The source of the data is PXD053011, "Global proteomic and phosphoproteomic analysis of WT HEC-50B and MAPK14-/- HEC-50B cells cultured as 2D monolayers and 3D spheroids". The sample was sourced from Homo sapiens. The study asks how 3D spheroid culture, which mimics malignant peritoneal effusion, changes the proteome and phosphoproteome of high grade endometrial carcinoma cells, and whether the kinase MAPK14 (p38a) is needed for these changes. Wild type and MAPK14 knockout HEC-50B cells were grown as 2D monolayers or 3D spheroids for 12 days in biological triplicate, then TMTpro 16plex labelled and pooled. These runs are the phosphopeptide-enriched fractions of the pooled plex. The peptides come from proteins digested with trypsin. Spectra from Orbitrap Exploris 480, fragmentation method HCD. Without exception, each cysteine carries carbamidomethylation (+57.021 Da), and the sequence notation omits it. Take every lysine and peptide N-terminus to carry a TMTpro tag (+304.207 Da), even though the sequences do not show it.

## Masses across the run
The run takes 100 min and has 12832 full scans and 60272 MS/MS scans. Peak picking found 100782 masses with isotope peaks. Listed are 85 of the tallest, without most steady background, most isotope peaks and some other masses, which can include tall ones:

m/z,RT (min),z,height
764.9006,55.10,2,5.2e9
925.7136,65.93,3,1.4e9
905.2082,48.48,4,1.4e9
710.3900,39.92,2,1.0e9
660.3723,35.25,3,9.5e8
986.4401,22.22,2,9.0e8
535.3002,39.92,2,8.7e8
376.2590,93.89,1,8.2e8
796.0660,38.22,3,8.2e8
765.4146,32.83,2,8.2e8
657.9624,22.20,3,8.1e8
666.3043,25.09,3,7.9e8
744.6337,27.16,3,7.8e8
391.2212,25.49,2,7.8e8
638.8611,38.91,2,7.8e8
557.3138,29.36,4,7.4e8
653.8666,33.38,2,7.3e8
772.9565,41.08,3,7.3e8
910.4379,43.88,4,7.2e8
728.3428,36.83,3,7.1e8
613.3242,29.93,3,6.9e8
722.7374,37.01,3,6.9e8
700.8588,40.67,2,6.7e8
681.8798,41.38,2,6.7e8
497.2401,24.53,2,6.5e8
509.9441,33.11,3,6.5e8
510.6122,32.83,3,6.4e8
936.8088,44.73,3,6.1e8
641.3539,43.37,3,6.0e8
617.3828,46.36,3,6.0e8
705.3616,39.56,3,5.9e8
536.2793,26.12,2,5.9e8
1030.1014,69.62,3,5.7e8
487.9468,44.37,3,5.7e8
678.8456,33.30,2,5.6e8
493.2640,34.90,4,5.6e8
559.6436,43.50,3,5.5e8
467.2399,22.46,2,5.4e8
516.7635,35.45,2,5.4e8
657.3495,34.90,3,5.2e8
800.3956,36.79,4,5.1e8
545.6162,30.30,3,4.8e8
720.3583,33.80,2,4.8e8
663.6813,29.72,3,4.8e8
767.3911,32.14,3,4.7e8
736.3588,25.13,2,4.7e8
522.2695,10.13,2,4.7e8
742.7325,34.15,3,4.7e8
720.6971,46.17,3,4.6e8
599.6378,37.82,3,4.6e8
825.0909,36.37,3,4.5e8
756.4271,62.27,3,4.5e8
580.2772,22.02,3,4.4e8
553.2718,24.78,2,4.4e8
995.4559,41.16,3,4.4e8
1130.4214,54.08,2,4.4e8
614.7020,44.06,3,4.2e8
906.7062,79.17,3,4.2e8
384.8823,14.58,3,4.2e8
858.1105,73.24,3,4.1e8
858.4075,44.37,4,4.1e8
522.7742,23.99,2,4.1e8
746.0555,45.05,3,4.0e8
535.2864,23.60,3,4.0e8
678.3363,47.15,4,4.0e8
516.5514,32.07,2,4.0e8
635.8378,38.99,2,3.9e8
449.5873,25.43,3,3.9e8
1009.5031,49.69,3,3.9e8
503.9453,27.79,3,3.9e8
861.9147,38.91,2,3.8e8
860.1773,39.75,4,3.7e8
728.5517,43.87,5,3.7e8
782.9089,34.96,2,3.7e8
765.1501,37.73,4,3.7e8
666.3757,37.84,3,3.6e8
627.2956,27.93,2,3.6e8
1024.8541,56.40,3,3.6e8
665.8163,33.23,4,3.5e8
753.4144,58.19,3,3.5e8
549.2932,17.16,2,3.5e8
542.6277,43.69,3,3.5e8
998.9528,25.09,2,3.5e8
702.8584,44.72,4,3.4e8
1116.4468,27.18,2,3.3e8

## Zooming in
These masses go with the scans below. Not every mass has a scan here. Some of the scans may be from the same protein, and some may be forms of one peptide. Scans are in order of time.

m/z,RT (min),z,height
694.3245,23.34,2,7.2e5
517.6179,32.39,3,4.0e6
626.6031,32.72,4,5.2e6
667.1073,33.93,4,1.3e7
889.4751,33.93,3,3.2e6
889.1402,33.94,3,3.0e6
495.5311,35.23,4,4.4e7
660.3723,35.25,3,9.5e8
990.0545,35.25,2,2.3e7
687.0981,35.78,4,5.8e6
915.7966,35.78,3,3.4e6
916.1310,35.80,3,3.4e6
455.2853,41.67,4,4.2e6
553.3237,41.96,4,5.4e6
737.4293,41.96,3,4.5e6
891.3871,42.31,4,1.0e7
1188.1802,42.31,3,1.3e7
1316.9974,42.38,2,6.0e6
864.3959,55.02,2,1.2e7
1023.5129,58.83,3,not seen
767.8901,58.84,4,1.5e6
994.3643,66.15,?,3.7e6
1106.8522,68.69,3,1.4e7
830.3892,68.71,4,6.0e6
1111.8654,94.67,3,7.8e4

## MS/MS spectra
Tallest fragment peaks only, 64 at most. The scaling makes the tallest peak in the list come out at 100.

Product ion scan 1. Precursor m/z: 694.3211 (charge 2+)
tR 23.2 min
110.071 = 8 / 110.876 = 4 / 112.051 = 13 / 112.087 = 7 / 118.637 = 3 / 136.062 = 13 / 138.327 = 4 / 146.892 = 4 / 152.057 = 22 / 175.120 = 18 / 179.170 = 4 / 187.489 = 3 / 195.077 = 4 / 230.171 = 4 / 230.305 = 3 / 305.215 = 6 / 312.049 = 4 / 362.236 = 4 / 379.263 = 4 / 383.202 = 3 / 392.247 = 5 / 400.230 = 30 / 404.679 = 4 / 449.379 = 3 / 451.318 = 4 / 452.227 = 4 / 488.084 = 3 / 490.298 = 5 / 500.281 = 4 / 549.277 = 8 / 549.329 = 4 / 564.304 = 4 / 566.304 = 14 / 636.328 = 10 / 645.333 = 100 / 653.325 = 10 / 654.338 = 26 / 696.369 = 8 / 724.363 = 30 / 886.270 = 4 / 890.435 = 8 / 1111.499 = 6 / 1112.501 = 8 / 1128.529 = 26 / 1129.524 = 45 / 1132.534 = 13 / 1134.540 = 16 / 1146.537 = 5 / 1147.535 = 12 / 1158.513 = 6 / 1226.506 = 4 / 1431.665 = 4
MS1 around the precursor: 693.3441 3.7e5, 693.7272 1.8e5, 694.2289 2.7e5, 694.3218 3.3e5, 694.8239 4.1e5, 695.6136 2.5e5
Potential peptides:
1. STCAPS(+79.97)PQR (98%)
Source protein: Transforming acidic coiled-coil-containing protein 2 (TACC2, O95359)
Peak annotations:
112.087 immonium R-NH3
175.120 y1
305.215 intact tag
383.202 y3-NH3
392.247 b1
400.230 y3
566.304 y5-H3PO4
645.333 p-H3PO4²⁺
653.325 b3
696.369 a4
724.363 b4
890.435 b6-H3PO4

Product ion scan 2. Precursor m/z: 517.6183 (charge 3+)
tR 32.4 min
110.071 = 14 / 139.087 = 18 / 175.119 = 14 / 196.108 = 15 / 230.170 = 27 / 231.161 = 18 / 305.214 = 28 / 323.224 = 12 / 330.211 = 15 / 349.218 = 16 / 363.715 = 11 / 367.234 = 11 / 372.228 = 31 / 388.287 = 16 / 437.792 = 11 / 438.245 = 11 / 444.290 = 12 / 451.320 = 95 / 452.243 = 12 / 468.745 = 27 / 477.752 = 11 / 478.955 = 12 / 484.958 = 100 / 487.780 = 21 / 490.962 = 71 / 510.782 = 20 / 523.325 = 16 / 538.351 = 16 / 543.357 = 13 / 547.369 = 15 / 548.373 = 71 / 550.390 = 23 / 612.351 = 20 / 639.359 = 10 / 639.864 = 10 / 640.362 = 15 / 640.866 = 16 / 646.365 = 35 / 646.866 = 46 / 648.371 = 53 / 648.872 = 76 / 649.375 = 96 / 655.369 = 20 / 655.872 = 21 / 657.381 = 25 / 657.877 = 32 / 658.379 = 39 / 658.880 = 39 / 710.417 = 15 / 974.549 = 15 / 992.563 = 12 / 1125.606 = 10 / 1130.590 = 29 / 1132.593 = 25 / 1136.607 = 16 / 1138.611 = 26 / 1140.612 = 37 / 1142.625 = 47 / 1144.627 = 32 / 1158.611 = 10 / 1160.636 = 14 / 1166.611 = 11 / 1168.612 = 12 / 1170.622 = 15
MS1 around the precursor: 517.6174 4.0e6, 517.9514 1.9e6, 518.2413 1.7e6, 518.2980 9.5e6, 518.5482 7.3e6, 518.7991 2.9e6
Potential peptides:
1. RVNS(+79.97)CVK (98%)
Source protein: RNA-binding protein 41 (RBM41, Q96IZ5)
Peak annotations:
231.161 b1²⁺
305.214 intact tag
372.228 b4-H3PO4²⁺
451.320 y1
452.243 b5-H3PO4²⁺
484.958 p-H3PO4³⁺
543.357 b2-NH3
550.390 y2
710.417 y3
992.563 y6-H3PO4

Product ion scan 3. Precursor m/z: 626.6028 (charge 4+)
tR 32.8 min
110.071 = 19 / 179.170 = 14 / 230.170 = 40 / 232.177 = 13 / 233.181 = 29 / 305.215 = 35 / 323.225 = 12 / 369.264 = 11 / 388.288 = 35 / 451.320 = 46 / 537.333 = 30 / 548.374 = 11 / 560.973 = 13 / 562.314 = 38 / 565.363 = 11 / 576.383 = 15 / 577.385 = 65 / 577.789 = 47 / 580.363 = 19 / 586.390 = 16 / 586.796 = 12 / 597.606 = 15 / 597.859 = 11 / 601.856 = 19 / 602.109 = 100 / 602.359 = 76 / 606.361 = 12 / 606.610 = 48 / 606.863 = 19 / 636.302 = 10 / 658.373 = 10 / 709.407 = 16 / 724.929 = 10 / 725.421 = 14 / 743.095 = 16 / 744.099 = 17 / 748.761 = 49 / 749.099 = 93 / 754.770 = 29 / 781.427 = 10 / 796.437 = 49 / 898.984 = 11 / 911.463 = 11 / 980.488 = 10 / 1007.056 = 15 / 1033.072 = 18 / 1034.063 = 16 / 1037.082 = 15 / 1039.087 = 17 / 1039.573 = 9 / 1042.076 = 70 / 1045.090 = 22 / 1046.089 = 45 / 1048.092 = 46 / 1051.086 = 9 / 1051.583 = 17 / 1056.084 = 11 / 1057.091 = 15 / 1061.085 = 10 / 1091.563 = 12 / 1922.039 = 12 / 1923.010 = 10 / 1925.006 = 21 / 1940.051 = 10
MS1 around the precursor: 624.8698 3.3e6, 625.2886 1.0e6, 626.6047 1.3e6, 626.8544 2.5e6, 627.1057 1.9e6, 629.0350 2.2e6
Potential peptides:
1. KQQKS(+79.97)DSEEK (99%)
Source protein: Translocation protein SEC62 (SEC62, Q99442)
Peak annotations:
305.215 intact tag
369.264 b1²⁺
451.320 y1
580.363 y2
602.109 p-H3PO4⁴⁺
602.359 p-H3PO4⁴⁺ isotope
709.407 y3
796.437 y4
911.463 y5
980.488 y6-H3PO4

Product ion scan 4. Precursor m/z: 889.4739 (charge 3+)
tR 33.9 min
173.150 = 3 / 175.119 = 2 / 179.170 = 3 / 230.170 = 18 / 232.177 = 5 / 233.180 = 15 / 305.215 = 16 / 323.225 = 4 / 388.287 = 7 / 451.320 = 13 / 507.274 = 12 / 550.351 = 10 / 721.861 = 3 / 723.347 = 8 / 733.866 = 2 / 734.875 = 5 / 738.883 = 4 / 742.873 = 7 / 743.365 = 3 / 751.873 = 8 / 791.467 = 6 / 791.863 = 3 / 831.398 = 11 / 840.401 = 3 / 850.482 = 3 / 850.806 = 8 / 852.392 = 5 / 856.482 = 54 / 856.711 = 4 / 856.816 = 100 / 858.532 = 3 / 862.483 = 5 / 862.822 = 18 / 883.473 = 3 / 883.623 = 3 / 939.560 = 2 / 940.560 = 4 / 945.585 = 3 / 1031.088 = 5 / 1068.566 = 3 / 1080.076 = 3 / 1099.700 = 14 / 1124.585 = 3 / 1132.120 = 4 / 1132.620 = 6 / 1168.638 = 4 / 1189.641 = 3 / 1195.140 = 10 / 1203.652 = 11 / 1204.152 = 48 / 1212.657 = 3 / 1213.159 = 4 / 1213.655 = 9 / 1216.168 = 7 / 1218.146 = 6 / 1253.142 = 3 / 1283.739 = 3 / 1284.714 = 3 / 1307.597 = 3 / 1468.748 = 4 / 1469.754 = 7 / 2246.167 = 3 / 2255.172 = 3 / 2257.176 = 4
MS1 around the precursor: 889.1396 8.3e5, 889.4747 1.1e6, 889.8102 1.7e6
Potential peptides:
1. SDSEEKS(+79.97)DSEKK selected as M+1 (99%)
Source protein: Translocation protein SEC62 (SEC62, Q99442)
Peak annotations:
305.215 intact tag
451.320 y1
507.274 b2
550.351 y4²⁺
723.347 b4
734.875 b8-H3PO4²⁺
852.392 b5
856.482 p-H3PO4³⁺
856.816 p-H3PO4³⁺ isotope
858.532 y7-H3PO4²⁺
883.473 p-NH3³⁺
883.623 y2
1031.088 y10-H3PO4²⁺
1080.076 y10²⁺
1099.700 y4
1283.739 y6-H3PO4
1468.748 b8-H3PO4
1469.754 b8-H3PO4 isotope

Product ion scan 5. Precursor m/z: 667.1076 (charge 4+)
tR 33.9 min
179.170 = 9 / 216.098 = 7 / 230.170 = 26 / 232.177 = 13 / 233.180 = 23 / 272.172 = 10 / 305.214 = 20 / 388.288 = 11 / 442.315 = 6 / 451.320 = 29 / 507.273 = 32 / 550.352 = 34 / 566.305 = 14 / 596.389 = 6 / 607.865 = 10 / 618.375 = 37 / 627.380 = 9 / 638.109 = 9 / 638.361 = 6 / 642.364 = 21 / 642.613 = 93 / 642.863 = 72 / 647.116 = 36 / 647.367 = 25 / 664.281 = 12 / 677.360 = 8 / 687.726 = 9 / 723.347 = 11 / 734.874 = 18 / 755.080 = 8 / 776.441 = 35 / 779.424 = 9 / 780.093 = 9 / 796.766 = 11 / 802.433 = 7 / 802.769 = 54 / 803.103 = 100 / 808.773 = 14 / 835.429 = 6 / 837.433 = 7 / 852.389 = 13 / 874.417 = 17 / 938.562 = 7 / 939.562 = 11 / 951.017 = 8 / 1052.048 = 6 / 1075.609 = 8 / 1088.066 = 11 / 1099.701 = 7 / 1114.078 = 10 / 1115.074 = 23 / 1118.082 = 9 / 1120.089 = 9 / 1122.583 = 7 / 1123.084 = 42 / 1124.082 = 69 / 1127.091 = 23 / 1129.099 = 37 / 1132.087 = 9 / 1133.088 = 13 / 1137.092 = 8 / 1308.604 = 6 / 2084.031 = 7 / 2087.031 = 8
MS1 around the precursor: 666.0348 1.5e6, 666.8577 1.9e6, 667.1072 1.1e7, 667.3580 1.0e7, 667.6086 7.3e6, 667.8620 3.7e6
Potential peptides:
1. SDSEEKS(+79.97)DSEKK (99%)
Source protein: Translocation protein SEC62 (SEC62, Q99442)
Peak annotations:
305.214 intact tag
442.315 y2²⁺
451.320 y1
507.273 b2
550.352 y4²⁺
566.305 a3
607.865 y5²⁺
642.613 p-H3PO4⁴⁺
642.863 p-H3PO4⁴⁺ isotope
677.360 b7-H3PO4²⁺
723.347 b4
734.874 b8-H3PO4²⁺
852.389 b5
1099.701 y4

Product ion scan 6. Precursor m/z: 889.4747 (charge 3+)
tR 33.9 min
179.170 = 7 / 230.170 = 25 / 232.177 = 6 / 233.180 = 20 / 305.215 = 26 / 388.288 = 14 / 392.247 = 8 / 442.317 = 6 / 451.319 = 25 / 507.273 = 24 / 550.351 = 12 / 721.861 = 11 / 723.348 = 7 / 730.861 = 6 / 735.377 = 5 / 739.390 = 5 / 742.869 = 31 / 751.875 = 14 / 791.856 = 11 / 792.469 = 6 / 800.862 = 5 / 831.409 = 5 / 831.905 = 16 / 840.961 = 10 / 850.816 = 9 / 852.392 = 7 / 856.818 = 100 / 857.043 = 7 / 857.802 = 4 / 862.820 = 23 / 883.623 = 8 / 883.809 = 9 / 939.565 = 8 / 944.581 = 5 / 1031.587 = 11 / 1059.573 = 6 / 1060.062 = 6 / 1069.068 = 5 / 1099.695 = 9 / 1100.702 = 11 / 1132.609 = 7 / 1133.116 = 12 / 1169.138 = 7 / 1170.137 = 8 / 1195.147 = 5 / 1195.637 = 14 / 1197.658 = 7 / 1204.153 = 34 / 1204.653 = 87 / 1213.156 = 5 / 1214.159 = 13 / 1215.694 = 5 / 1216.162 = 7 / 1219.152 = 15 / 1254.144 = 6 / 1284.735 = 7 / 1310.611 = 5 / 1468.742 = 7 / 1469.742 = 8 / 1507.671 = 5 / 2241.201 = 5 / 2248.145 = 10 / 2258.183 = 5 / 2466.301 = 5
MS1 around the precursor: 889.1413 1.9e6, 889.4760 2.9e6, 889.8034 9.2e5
Potential peptides:
1. SDSEEKS(+79.97)DSEKK selected as M+1 (90%)
Source protein: Translocation protein SEC62 (SEC62, Q99442)
Peak annotations:
305.215 intact tag
392.247 b1
442.317 y2²⁺
451.319 y1
507.273 b2
550.351 y4²⁺
723.348 b4
852.392 b5
883.623 y2
1099.695 y4
1100.702 y4 isotope
1468.742 b8-H3PO4
1469.742 b8-H3PO4 isotope

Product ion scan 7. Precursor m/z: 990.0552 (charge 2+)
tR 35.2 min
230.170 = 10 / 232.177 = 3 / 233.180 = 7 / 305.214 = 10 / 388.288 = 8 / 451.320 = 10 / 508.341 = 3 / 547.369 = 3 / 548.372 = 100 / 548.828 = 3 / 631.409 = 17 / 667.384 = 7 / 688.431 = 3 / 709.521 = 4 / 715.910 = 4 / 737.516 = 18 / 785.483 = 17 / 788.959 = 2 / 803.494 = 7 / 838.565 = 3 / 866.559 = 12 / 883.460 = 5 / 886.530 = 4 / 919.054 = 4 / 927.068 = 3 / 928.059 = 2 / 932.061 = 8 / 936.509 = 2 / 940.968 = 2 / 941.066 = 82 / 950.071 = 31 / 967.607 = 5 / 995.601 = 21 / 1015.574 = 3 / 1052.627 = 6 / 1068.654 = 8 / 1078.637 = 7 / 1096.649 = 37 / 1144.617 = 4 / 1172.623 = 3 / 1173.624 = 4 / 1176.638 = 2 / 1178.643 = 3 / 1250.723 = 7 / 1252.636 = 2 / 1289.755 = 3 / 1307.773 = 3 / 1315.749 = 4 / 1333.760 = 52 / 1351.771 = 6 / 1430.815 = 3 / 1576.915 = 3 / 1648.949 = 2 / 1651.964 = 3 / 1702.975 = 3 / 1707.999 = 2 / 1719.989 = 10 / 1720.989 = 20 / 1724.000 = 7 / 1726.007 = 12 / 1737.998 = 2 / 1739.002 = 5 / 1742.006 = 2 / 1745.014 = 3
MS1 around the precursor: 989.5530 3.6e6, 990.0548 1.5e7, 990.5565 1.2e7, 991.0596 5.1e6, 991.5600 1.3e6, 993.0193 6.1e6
Potential peptides:
1. KEETPGT(+79.97)PK (99%)
Source protein: Translocation protein SEC62 (SEC62, Q99442)
Peak annotations:
305.214 intact tag
451.320 y1
548.372 y2
548.828 b4²⁺
631.409 y3-H3PO4
667.384 b7-H3PO4²⁺
688.431 y4-H3PO4
709.521 a1
715.910 b8-H3PO4²⁺
737.516 b1
785.483 y5-H3PO4
838.565 a2
866.559 b2
883.460 y5
886.530 y6-H3PO4
941.066 p-H3PO4²⁺
967.607 a3
995.601 b3
1015.574 y7-H3PO4
1068.654 a4
1078.637 b4-H2O
1096.649 b4
1144.617 y8-H3PO4
1250.723 b6
1333.760 b7-H3PO4
1430.815 b8-H3PO4

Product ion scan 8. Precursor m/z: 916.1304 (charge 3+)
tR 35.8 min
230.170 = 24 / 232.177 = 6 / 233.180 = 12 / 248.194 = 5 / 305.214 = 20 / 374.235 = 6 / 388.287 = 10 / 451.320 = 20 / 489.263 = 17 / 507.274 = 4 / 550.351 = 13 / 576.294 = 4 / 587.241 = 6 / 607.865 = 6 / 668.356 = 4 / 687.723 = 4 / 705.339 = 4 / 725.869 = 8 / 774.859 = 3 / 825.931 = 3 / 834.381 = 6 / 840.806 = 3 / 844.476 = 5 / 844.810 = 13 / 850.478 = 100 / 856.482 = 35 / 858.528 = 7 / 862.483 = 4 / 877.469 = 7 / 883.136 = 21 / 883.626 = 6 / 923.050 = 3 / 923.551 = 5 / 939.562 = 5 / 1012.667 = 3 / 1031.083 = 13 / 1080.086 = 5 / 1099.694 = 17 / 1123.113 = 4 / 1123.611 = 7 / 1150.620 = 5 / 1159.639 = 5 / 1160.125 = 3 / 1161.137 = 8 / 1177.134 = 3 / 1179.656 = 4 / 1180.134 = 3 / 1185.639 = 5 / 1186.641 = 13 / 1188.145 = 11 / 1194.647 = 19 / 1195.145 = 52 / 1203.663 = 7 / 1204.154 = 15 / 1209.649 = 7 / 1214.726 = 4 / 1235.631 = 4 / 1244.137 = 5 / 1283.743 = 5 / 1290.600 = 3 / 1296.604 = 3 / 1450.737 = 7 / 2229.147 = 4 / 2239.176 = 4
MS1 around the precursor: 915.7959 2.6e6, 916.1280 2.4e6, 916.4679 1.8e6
Potential peptides:
1. S(+79.97)DSEEKS(+79.97)DSEKK selected as M+1 (85%)
Source protein: Translocation protein SEC62 (SEC62, Q99442)
Peak annotations:
305.214 intact tag
451.320 y1
489.263 b2-H3PO4
550.351 y4²⁺
576.294 b3-H3PO4
587.241 b2
607.865 y5²⁺
705.339 b4-H3PO4
774.859 b8-H3PO4²⁺
834.381 b5-H3PO4
858.528 y7-H3PO4²⁺
883.136 p-H3PO4³⁺
883.626 y2
923.050 y8-H3PO4²⁺
923.551 y8-H3PO4²⁺ isotope
1012.667 y3
1031.083 y10-H3PO4²⁺
1080.086 y10²⁺
1099.694 y4
1214.726 y5
1283.743 y6-H3PO4

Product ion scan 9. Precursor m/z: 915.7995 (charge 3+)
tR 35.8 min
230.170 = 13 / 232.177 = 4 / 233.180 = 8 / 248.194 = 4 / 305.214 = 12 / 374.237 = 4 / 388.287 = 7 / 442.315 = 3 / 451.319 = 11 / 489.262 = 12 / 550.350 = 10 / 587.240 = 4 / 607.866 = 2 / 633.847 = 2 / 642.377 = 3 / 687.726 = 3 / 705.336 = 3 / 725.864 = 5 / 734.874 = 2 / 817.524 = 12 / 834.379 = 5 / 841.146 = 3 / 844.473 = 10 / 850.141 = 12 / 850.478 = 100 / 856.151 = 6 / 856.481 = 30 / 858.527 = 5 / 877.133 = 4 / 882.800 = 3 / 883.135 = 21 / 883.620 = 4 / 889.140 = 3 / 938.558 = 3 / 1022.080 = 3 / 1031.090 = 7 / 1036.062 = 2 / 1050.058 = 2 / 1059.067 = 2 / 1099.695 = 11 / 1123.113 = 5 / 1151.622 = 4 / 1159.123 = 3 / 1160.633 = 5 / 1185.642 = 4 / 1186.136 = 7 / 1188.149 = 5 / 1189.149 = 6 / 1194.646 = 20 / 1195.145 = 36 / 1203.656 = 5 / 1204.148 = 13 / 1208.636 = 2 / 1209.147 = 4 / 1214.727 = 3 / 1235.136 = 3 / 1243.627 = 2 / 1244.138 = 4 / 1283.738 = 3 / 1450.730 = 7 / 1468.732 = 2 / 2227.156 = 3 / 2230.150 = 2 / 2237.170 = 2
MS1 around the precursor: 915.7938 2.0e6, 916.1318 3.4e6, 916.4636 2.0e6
Compared with scan 5, the neutral mass is about 79.98 Da heavier. Recurring here: that scan's y1, y2²⁺, y4, y4²⁺ and y5²⁺. Shifted by that mass: that scan's b2 to 587.240.
Potential peptides:
1. S(+79.97)DSEEKS(+79.97)DSEKK (99%)
Source protein: Translocation protein SEC62 (SEC62, Q99442)
Peak annotations:
305.214 intact tag
442.315 y2²⁺
451.319 y1
489.262 b2-H3PO4
550.350 y4²⁺
587.240 b2
607.866 y5²⁺
633.847 b6-H3PO4²⁺
642.377 y6-H3PO4²⁺
705.336 b4-H3PO4
834.379 b5-H3PO4
858.527 y7-H3PO4²⁺
883.135 p-H3PO4³⁺
883.620 y2
1031.090 y10-H3PO4²⁺
1099.695 y4
1214.727 y5
1283.738 y6-H3PO4

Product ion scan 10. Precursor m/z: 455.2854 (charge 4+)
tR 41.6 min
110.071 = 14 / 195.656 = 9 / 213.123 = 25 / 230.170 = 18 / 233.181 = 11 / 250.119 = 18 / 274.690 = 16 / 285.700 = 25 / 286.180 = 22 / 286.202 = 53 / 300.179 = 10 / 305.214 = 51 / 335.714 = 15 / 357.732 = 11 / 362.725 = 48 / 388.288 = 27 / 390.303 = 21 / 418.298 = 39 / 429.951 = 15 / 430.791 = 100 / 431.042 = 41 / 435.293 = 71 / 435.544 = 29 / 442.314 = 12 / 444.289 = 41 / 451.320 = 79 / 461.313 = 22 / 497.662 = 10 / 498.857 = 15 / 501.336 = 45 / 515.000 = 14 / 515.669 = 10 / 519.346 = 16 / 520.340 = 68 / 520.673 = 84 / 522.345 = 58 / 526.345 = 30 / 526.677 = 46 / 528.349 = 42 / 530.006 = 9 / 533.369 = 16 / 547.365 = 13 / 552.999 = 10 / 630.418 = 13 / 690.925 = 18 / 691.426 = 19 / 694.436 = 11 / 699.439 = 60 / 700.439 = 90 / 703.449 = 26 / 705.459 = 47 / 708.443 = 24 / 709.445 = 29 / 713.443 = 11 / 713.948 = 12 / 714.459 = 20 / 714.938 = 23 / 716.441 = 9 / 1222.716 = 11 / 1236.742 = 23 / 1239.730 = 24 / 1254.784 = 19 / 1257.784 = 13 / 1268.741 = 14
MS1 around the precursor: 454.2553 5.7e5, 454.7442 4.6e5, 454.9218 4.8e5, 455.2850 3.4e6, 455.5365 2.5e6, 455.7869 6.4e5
Potential peptides:
1. RPPS(+79.97)LKK (95%)
Source protein: Transforming acidic coiled-coil-containing protein 2 (TACC2, O95359)
Peak annotations:
305.214 intact tag
362.725 b4-H3PO4²⁺
430.791 p-H3PO4⁴⁺
431.042 p-H3PO4⁴⁺ isotope
442.314 y2²⁺
451.320 y1
461.313 b1
498.857 y3²⁺
533.369 y4-H3PO4²⁺
630.418 y6-H3PO4²⁺

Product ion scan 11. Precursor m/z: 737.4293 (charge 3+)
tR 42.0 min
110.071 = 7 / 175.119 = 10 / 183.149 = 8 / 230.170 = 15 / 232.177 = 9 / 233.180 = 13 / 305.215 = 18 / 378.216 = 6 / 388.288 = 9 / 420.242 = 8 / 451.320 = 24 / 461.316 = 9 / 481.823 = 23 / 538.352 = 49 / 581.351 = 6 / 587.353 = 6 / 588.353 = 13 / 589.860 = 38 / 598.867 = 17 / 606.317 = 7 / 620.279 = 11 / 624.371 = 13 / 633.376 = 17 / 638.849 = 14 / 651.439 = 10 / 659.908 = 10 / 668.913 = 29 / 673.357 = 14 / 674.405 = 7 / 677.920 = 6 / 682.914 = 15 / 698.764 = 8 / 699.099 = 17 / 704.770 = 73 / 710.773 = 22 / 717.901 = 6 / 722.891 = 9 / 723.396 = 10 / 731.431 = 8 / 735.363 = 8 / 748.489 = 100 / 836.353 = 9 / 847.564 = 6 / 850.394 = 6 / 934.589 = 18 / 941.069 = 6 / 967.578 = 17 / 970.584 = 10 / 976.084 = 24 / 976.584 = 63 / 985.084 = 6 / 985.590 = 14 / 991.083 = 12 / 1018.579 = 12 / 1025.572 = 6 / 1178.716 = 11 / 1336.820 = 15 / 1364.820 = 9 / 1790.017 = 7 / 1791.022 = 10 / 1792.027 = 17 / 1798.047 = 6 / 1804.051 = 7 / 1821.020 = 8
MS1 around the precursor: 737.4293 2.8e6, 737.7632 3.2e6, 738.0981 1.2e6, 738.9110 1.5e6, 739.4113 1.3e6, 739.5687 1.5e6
Potential peptides:
1. RKS(+79.97)TDSVPISK (98%)
Source protein: Transforming acidic coiled-coil-containing protein 2 (TACC2, O95359)
Peak annotations:
305.215 intact tag
451.320 y1
461.316 b1
481.823 b3-H3PO4²⁺
538.352 y2
589.860 b5-H3PO4²⁺
633.376 b6-H3PO4²⁺
638.849 b5²⁺
651.439 y3
673.357 b6-H2O²⁺
682.914 b7-H3PO4²⁺
704.770 p-H3PO4³⁺
722.891 b7-H2O²⁺
723.396 b7-H2O²⁺ isotope
731.431 p-H2O³⁺
748.489 y4
847.564 y5
934.589 y6
1178.716 b5-H3PO4
1364.820 b7-H3PO4

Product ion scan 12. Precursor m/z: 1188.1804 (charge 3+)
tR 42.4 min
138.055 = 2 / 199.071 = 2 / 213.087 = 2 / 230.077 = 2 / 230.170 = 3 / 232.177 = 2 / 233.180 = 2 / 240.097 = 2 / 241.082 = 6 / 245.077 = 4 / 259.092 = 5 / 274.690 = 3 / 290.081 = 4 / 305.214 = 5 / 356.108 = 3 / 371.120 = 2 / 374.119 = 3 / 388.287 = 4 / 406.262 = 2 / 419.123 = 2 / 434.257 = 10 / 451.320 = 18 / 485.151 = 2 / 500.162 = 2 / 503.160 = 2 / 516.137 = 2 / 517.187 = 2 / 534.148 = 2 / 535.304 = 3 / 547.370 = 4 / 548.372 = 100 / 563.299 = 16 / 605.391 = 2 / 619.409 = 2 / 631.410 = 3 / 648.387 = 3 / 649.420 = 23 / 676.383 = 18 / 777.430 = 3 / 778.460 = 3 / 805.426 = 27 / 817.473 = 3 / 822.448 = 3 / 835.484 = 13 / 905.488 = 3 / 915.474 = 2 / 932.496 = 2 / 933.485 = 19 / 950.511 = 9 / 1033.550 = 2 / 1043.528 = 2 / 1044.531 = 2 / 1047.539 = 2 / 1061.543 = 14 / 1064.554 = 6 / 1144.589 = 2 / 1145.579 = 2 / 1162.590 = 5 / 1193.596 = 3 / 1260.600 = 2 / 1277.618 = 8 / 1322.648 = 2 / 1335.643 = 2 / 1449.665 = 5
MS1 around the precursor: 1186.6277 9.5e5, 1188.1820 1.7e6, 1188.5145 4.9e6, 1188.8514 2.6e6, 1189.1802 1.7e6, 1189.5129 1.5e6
Potential peptides:
1. EELEQQTDGDCEEDEEEENDGETPK (99%)
Source protein: Translocation protein SEC62 (SEC62, Q99442)
Peak annotations:
230.077 internal ND
241.082 internal EE-H2O
245.077 internal ED
259.092 internal EE
274.690 y2²⁺
290.081 internal CE
305.214 intact tag
356.108 internal EED-H2O
374.119 internal EED
406.262 a1
419.123 internal CEE
434.257 b1
451.320 y1
503.160 internal EEDE
534.148 internal DCEE
535.304 a2
548.372 y2
563.299 b2
631.410 y3-H2O
648.387 a3
649.420 y3
676.383 b3
777.430 a4
778.460 y4
805.426 b4
817.473 y5-H2O
835.484 y5
905.488 a5
915.474 b5-H2O
932.496 y6-H2O
933.485 b5
950.511 y6
1033.550 a6
1043.528 b6-H2O
1044.531 b6-H2O isotope
1061.543 b6
1064.554 y7
1144.589 b7-H2O
1162.590 b7
1193.596 y8
1260.600 b8-NH3
1277.618 b8
1322.648 y9
1449.665 b10

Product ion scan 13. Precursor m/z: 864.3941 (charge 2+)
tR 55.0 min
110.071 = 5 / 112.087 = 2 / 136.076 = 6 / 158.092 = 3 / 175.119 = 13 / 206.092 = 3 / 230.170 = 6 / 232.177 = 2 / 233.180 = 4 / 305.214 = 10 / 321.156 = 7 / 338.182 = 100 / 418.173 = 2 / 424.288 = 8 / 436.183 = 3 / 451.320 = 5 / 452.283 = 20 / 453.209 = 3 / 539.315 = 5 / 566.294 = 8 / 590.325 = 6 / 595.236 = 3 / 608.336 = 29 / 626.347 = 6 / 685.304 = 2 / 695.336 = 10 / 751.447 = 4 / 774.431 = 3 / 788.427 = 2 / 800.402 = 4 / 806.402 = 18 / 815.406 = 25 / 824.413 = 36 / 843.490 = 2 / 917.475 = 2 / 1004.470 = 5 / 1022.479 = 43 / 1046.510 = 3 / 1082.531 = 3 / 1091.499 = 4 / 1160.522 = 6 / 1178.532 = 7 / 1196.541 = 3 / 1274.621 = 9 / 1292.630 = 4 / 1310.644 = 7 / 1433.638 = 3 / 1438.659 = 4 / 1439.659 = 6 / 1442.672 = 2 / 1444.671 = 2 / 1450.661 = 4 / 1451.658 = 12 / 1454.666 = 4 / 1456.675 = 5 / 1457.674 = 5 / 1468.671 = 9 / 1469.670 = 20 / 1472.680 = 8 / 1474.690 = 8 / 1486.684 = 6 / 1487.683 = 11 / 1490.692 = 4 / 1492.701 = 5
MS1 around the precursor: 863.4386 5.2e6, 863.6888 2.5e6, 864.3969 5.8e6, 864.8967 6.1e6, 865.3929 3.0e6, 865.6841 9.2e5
Potential peptides:
1. FSS(+79.97)PTEELDYR (95%)
Source protein: Transforming acidic coiled-coil-containing protein 2 (TACC2, O95359)
Peak annotations:
112.087 immonium R-NH3
136.076 immonium Y
158.092 y1-NH3
175.119 y1
305.214 intact tag
321.156 y2-NH3
338.182 y2
424.288 a1
436.183 y3-NH3
452.283 b1
453.209 y3
539.315 b2
566.294 y4
595.236 y9²⁺
608.336 b3-H3PO4
685.304 internal PTEELD
695.336 y5
815.406 p-H3PO4²⁺
1004.470 y8-H2O
1022.479 y8
1091.499 y9-H3PO4
1178.532 y10-H3PO4
1292.630 b9-H3PO4

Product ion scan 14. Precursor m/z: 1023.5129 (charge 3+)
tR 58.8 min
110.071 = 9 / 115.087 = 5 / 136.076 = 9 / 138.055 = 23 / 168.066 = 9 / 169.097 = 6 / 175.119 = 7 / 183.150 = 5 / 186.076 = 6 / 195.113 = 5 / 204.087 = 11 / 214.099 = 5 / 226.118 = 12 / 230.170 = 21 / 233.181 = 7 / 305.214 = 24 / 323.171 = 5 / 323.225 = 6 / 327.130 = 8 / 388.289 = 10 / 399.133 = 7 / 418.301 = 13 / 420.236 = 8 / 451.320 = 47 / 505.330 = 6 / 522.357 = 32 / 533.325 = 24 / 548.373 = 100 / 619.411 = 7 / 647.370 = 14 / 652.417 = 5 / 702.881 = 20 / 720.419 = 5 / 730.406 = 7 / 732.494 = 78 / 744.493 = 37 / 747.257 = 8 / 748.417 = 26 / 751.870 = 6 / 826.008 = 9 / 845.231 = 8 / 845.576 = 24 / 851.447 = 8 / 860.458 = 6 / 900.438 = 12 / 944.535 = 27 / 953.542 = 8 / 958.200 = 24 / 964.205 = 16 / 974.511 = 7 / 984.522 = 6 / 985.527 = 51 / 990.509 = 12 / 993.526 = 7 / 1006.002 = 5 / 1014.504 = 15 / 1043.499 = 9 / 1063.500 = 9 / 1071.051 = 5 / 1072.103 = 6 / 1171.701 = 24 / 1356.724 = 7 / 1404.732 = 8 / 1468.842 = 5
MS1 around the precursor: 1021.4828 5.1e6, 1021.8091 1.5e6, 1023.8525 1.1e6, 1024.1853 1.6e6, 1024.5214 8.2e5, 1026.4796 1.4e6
Potential peptides:
1. LDNTPAS(+79.97)PPRS(+79.97)PAEPNDIPIAK (98%)
Source protein: Transforming acidic coiled-coil-containing protein 2 (TACC2, O95359)
Peak annotations:
169.097 internal PA
195.113 internal PP
305.214 intact tag
327.130 internal PND
418.301 b1
451.320 y1
505.330 a2
522.357 y2
533.325 b2
647.370 b3
720.419 a4
730.406 b4-H2O
732.494 y4
748.417 b4
751.870 b11-H3PO4²⁺
845.576 y5
900.438 b14-H3PO4²⁺
944.535 y15-H3PO4²⁺
984.522 y15-H2O²⁺
985.527 b7-H3PO4
993.526 y15²⁺
1063.500 b17-H3PO4²⁺
1171.701 y8
1468.842 y11

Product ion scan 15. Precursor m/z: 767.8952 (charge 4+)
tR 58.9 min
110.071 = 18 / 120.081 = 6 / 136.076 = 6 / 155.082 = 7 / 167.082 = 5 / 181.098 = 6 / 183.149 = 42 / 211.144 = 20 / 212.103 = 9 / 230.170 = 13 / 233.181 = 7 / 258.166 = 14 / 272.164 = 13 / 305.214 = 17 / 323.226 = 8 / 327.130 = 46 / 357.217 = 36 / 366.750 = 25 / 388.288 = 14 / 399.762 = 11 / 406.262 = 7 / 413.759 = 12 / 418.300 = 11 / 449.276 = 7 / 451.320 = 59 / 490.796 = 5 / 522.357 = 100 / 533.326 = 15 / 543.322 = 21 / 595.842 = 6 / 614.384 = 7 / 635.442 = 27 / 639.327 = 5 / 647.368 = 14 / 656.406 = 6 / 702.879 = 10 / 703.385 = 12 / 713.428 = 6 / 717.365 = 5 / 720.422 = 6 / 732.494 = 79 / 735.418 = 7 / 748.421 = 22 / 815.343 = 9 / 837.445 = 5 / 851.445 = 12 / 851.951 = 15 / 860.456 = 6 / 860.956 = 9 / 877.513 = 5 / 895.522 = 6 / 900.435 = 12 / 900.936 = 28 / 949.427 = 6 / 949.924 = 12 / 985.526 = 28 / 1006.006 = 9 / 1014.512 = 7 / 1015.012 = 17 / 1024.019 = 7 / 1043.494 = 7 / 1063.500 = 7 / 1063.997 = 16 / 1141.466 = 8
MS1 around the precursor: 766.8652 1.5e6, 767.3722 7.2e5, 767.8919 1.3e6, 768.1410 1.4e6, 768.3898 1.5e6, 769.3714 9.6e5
The same neutral mass as scan 14, at another charge and at about the same time. Recurring here: scan 14's b1, b2, b3, b4, y1, y2 and y4.
Potential peptides:
1. LDNTPAS(+79.97)PPRS(+79.97)PAEPNDIPIAK (85%)
Source protein: Transforming acidic coiled-coil-containing protein 2 (TACC2, O95359)
Peak annotations:
183.149 internal IP-CO
211.144 internal IP
212.103 internal PN
305.214 intact tag
327.130 internal PND
366.750 y4²⁺
418.300 b1
451.320 y1
522.357 y2
533.326 b2
635.442 y3
647.368 b3
717.365 b10²⁺
720.422 a4
732.494 y4
748.421 b4
900.435 b14-H3PO4²⁺
949.427 b14²⁺
949.924 b14²⁺ isotope
985.526 b7-H3PO4
1063.500 b17-H3PO4²⁺
1063.997 b17-H3PO4²⁺ isotope

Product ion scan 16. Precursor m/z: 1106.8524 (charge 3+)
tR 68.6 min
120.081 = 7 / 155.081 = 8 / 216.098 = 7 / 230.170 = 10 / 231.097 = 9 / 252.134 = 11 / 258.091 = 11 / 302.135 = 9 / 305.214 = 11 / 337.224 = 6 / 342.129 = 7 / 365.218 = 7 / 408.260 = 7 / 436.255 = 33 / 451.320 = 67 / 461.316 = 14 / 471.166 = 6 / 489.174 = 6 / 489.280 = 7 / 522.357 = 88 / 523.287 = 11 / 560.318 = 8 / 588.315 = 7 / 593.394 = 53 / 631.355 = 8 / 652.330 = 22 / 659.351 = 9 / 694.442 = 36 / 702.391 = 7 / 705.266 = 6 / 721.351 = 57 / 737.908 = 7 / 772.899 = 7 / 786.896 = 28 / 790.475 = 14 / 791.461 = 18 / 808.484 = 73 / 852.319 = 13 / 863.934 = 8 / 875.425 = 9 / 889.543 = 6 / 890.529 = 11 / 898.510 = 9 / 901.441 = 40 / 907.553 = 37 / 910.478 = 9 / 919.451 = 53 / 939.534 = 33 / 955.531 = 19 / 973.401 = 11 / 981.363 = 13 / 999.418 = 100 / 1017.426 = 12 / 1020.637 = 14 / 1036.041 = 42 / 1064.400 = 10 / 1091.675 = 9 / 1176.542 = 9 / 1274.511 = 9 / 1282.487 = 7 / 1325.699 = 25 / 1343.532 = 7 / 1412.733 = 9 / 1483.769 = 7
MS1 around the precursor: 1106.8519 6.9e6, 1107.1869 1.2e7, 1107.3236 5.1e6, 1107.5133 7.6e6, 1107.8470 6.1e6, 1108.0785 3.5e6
Potential peptides:
1. MSES(+79.97)PTPCSGSSFEETEALVNTAAK (98%)
Source protein: Transforming acidic coiled-coil-containing protein 2 (TACC2, O95359)
Peak annotations:
120.081 immonium F
216.098 internal NT
231.097 internal ET
258.091 internal PC
302.135 internal TEA
305.214 intact tag
408.260 a1
436.255 b1
451.320 y1
489.174 internal PCSGS
522.357 y2
523.287 b2
593.394 y3
652.330 b3
694.442 y4
721.351 b4-H3PO4
790.475 y5-H2O
791.461 y5-NH3
808.484 y5
889.543 y6-H2O
890.529 y6-NH3
907.553 y6
919.451 b6-H3PO4
999.418 b6-H2O
1017.426 b6
1020.637 y7
1091.675 y8
1176.542 b8-H3PO4
1274.511 b8
1343.532 b9-H2O

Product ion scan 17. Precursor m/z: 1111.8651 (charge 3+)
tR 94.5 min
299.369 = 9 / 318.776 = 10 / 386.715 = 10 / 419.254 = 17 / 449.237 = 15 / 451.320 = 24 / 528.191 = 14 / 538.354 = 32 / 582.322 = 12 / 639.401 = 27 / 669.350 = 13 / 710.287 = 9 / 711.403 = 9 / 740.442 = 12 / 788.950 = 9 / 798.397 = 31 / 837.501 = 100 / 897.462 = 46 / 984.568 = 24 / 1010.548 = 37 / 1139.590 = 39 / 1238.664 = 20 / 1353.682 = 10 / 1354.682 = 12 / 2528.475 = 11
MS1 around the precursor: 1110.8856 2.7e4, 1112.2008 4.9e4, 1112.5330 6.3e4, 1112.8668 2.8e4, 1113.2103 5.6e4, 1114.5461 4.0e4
Potential peptides:
1. NYSEVIEVDES(+79.97)DVEEDIFPTTSK (99%)
Source protein: Double-strand break repair protein MRE11 (MRE11, P49959)
Peak annotations:
419.254 b1
451.320 y1
538.354 y2
582.322 b2
639.401 y3
669.350 b3
740.442 y4
798.397 b4
837.501 y5
897.462 b5
984.568 y6
1010.548 b6
1139.590 b7
1238.664 b8
1353.682 b9
1354.682 b9 isotope

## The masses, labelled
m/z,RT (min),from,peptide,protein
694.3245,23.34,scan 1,STCAPS(+79.97)PQR,TACC2
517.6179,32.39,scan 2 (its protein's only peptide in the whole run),RVNS(+79.97)CVK,RBM41 (rests on one peptide)
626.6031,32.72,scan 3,KQQKS(+79.97)DSEEK,SEC62
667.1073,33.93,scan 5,SDSEEKS(+79.97)DSEKK,SEC62
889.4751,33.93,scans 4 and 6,SDSEEKS(+79.97)DSEKK selected as M+1,SEC62
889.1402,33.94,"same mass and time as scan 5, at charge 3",SDSEEKS(+79.97)DSEKK,SEC62
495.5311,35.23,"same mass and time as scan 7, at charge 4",KEETPGT(+79.97)PK,SEC62
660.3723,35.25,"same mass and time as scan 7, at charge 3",KEETPGT(+79.97)PK,SEC62
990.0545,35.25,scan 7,KEETPGT(+79.97)PK,SEC62
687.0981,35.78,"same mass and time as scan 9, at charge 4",S(+79.97)DSEEKS(+79.97)DSEKK,SEC62
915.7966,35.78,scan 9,S(+79.97)DSEEKS(+79.97)DSEKK,SEC62
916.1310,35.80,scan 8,S(+79.97)DSEEKS(+79.97)DSEKK selected as M+1,SEC62
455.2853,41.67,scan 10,RPPS(+79.97)LKK,TACC2
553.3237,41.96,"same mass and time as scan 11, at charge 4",RKS(+79.97)TDSVPISK,TACC2
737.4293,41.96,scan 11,RKS(+79.97)TDSVPISK,TACC2
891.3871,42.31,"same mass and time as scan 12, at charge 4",EELEQQTDGDCEEDEEEENDGETPK,SEC62
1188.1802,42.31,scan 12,EELEQQTDGDCEEDEEEENDGETPK,SEC62
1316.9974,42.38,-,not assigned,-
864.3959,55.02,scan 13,FSS(+79.97)PTEELDYR,TACC2
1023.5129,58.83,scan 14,LDNTPAS(+79.97)PPRS(+79.97)PAEPNDIPIAK,TACC2
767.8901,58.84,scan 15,LDNTPAS(+79.97)PPRS(+79.97)PAEPNDIPIAK,TACC2
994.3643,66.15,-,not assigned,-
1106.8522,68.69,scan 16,MSES(+79.97)PTPCSGSSFEETEALVNTAAK,TACC2
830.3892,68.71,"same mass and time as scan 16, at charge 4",MSES(+79.97)PTPCSGSSFEETEALVNTAAK,TACC2
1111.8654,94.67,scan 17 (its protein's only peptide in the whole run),NYSEVIEVDES(+79.97)DVEEDIFPTTSK,MRE11 (rests on one peptide)

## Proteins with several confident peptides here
- Scans 1, 10, 11, 13, 14, 15 and 16: 6 peptides of Transforming acidic coiled-coil-containing protein 2 (TACC2, O95359). These scans cover residues 1630-1638, 2070-2080, 2131-2137, 2311-2332, 2510-2520 and 2566-2590 of its 2948 residues.
- Scans 3, 4, 5, 6, 7, 8, 9 and 12: 4 peptides of Translocation protein SEC62 (SEC62, Q99442). These scans cover residues 152-160, 303-318 and 369-393 of its 399 residues.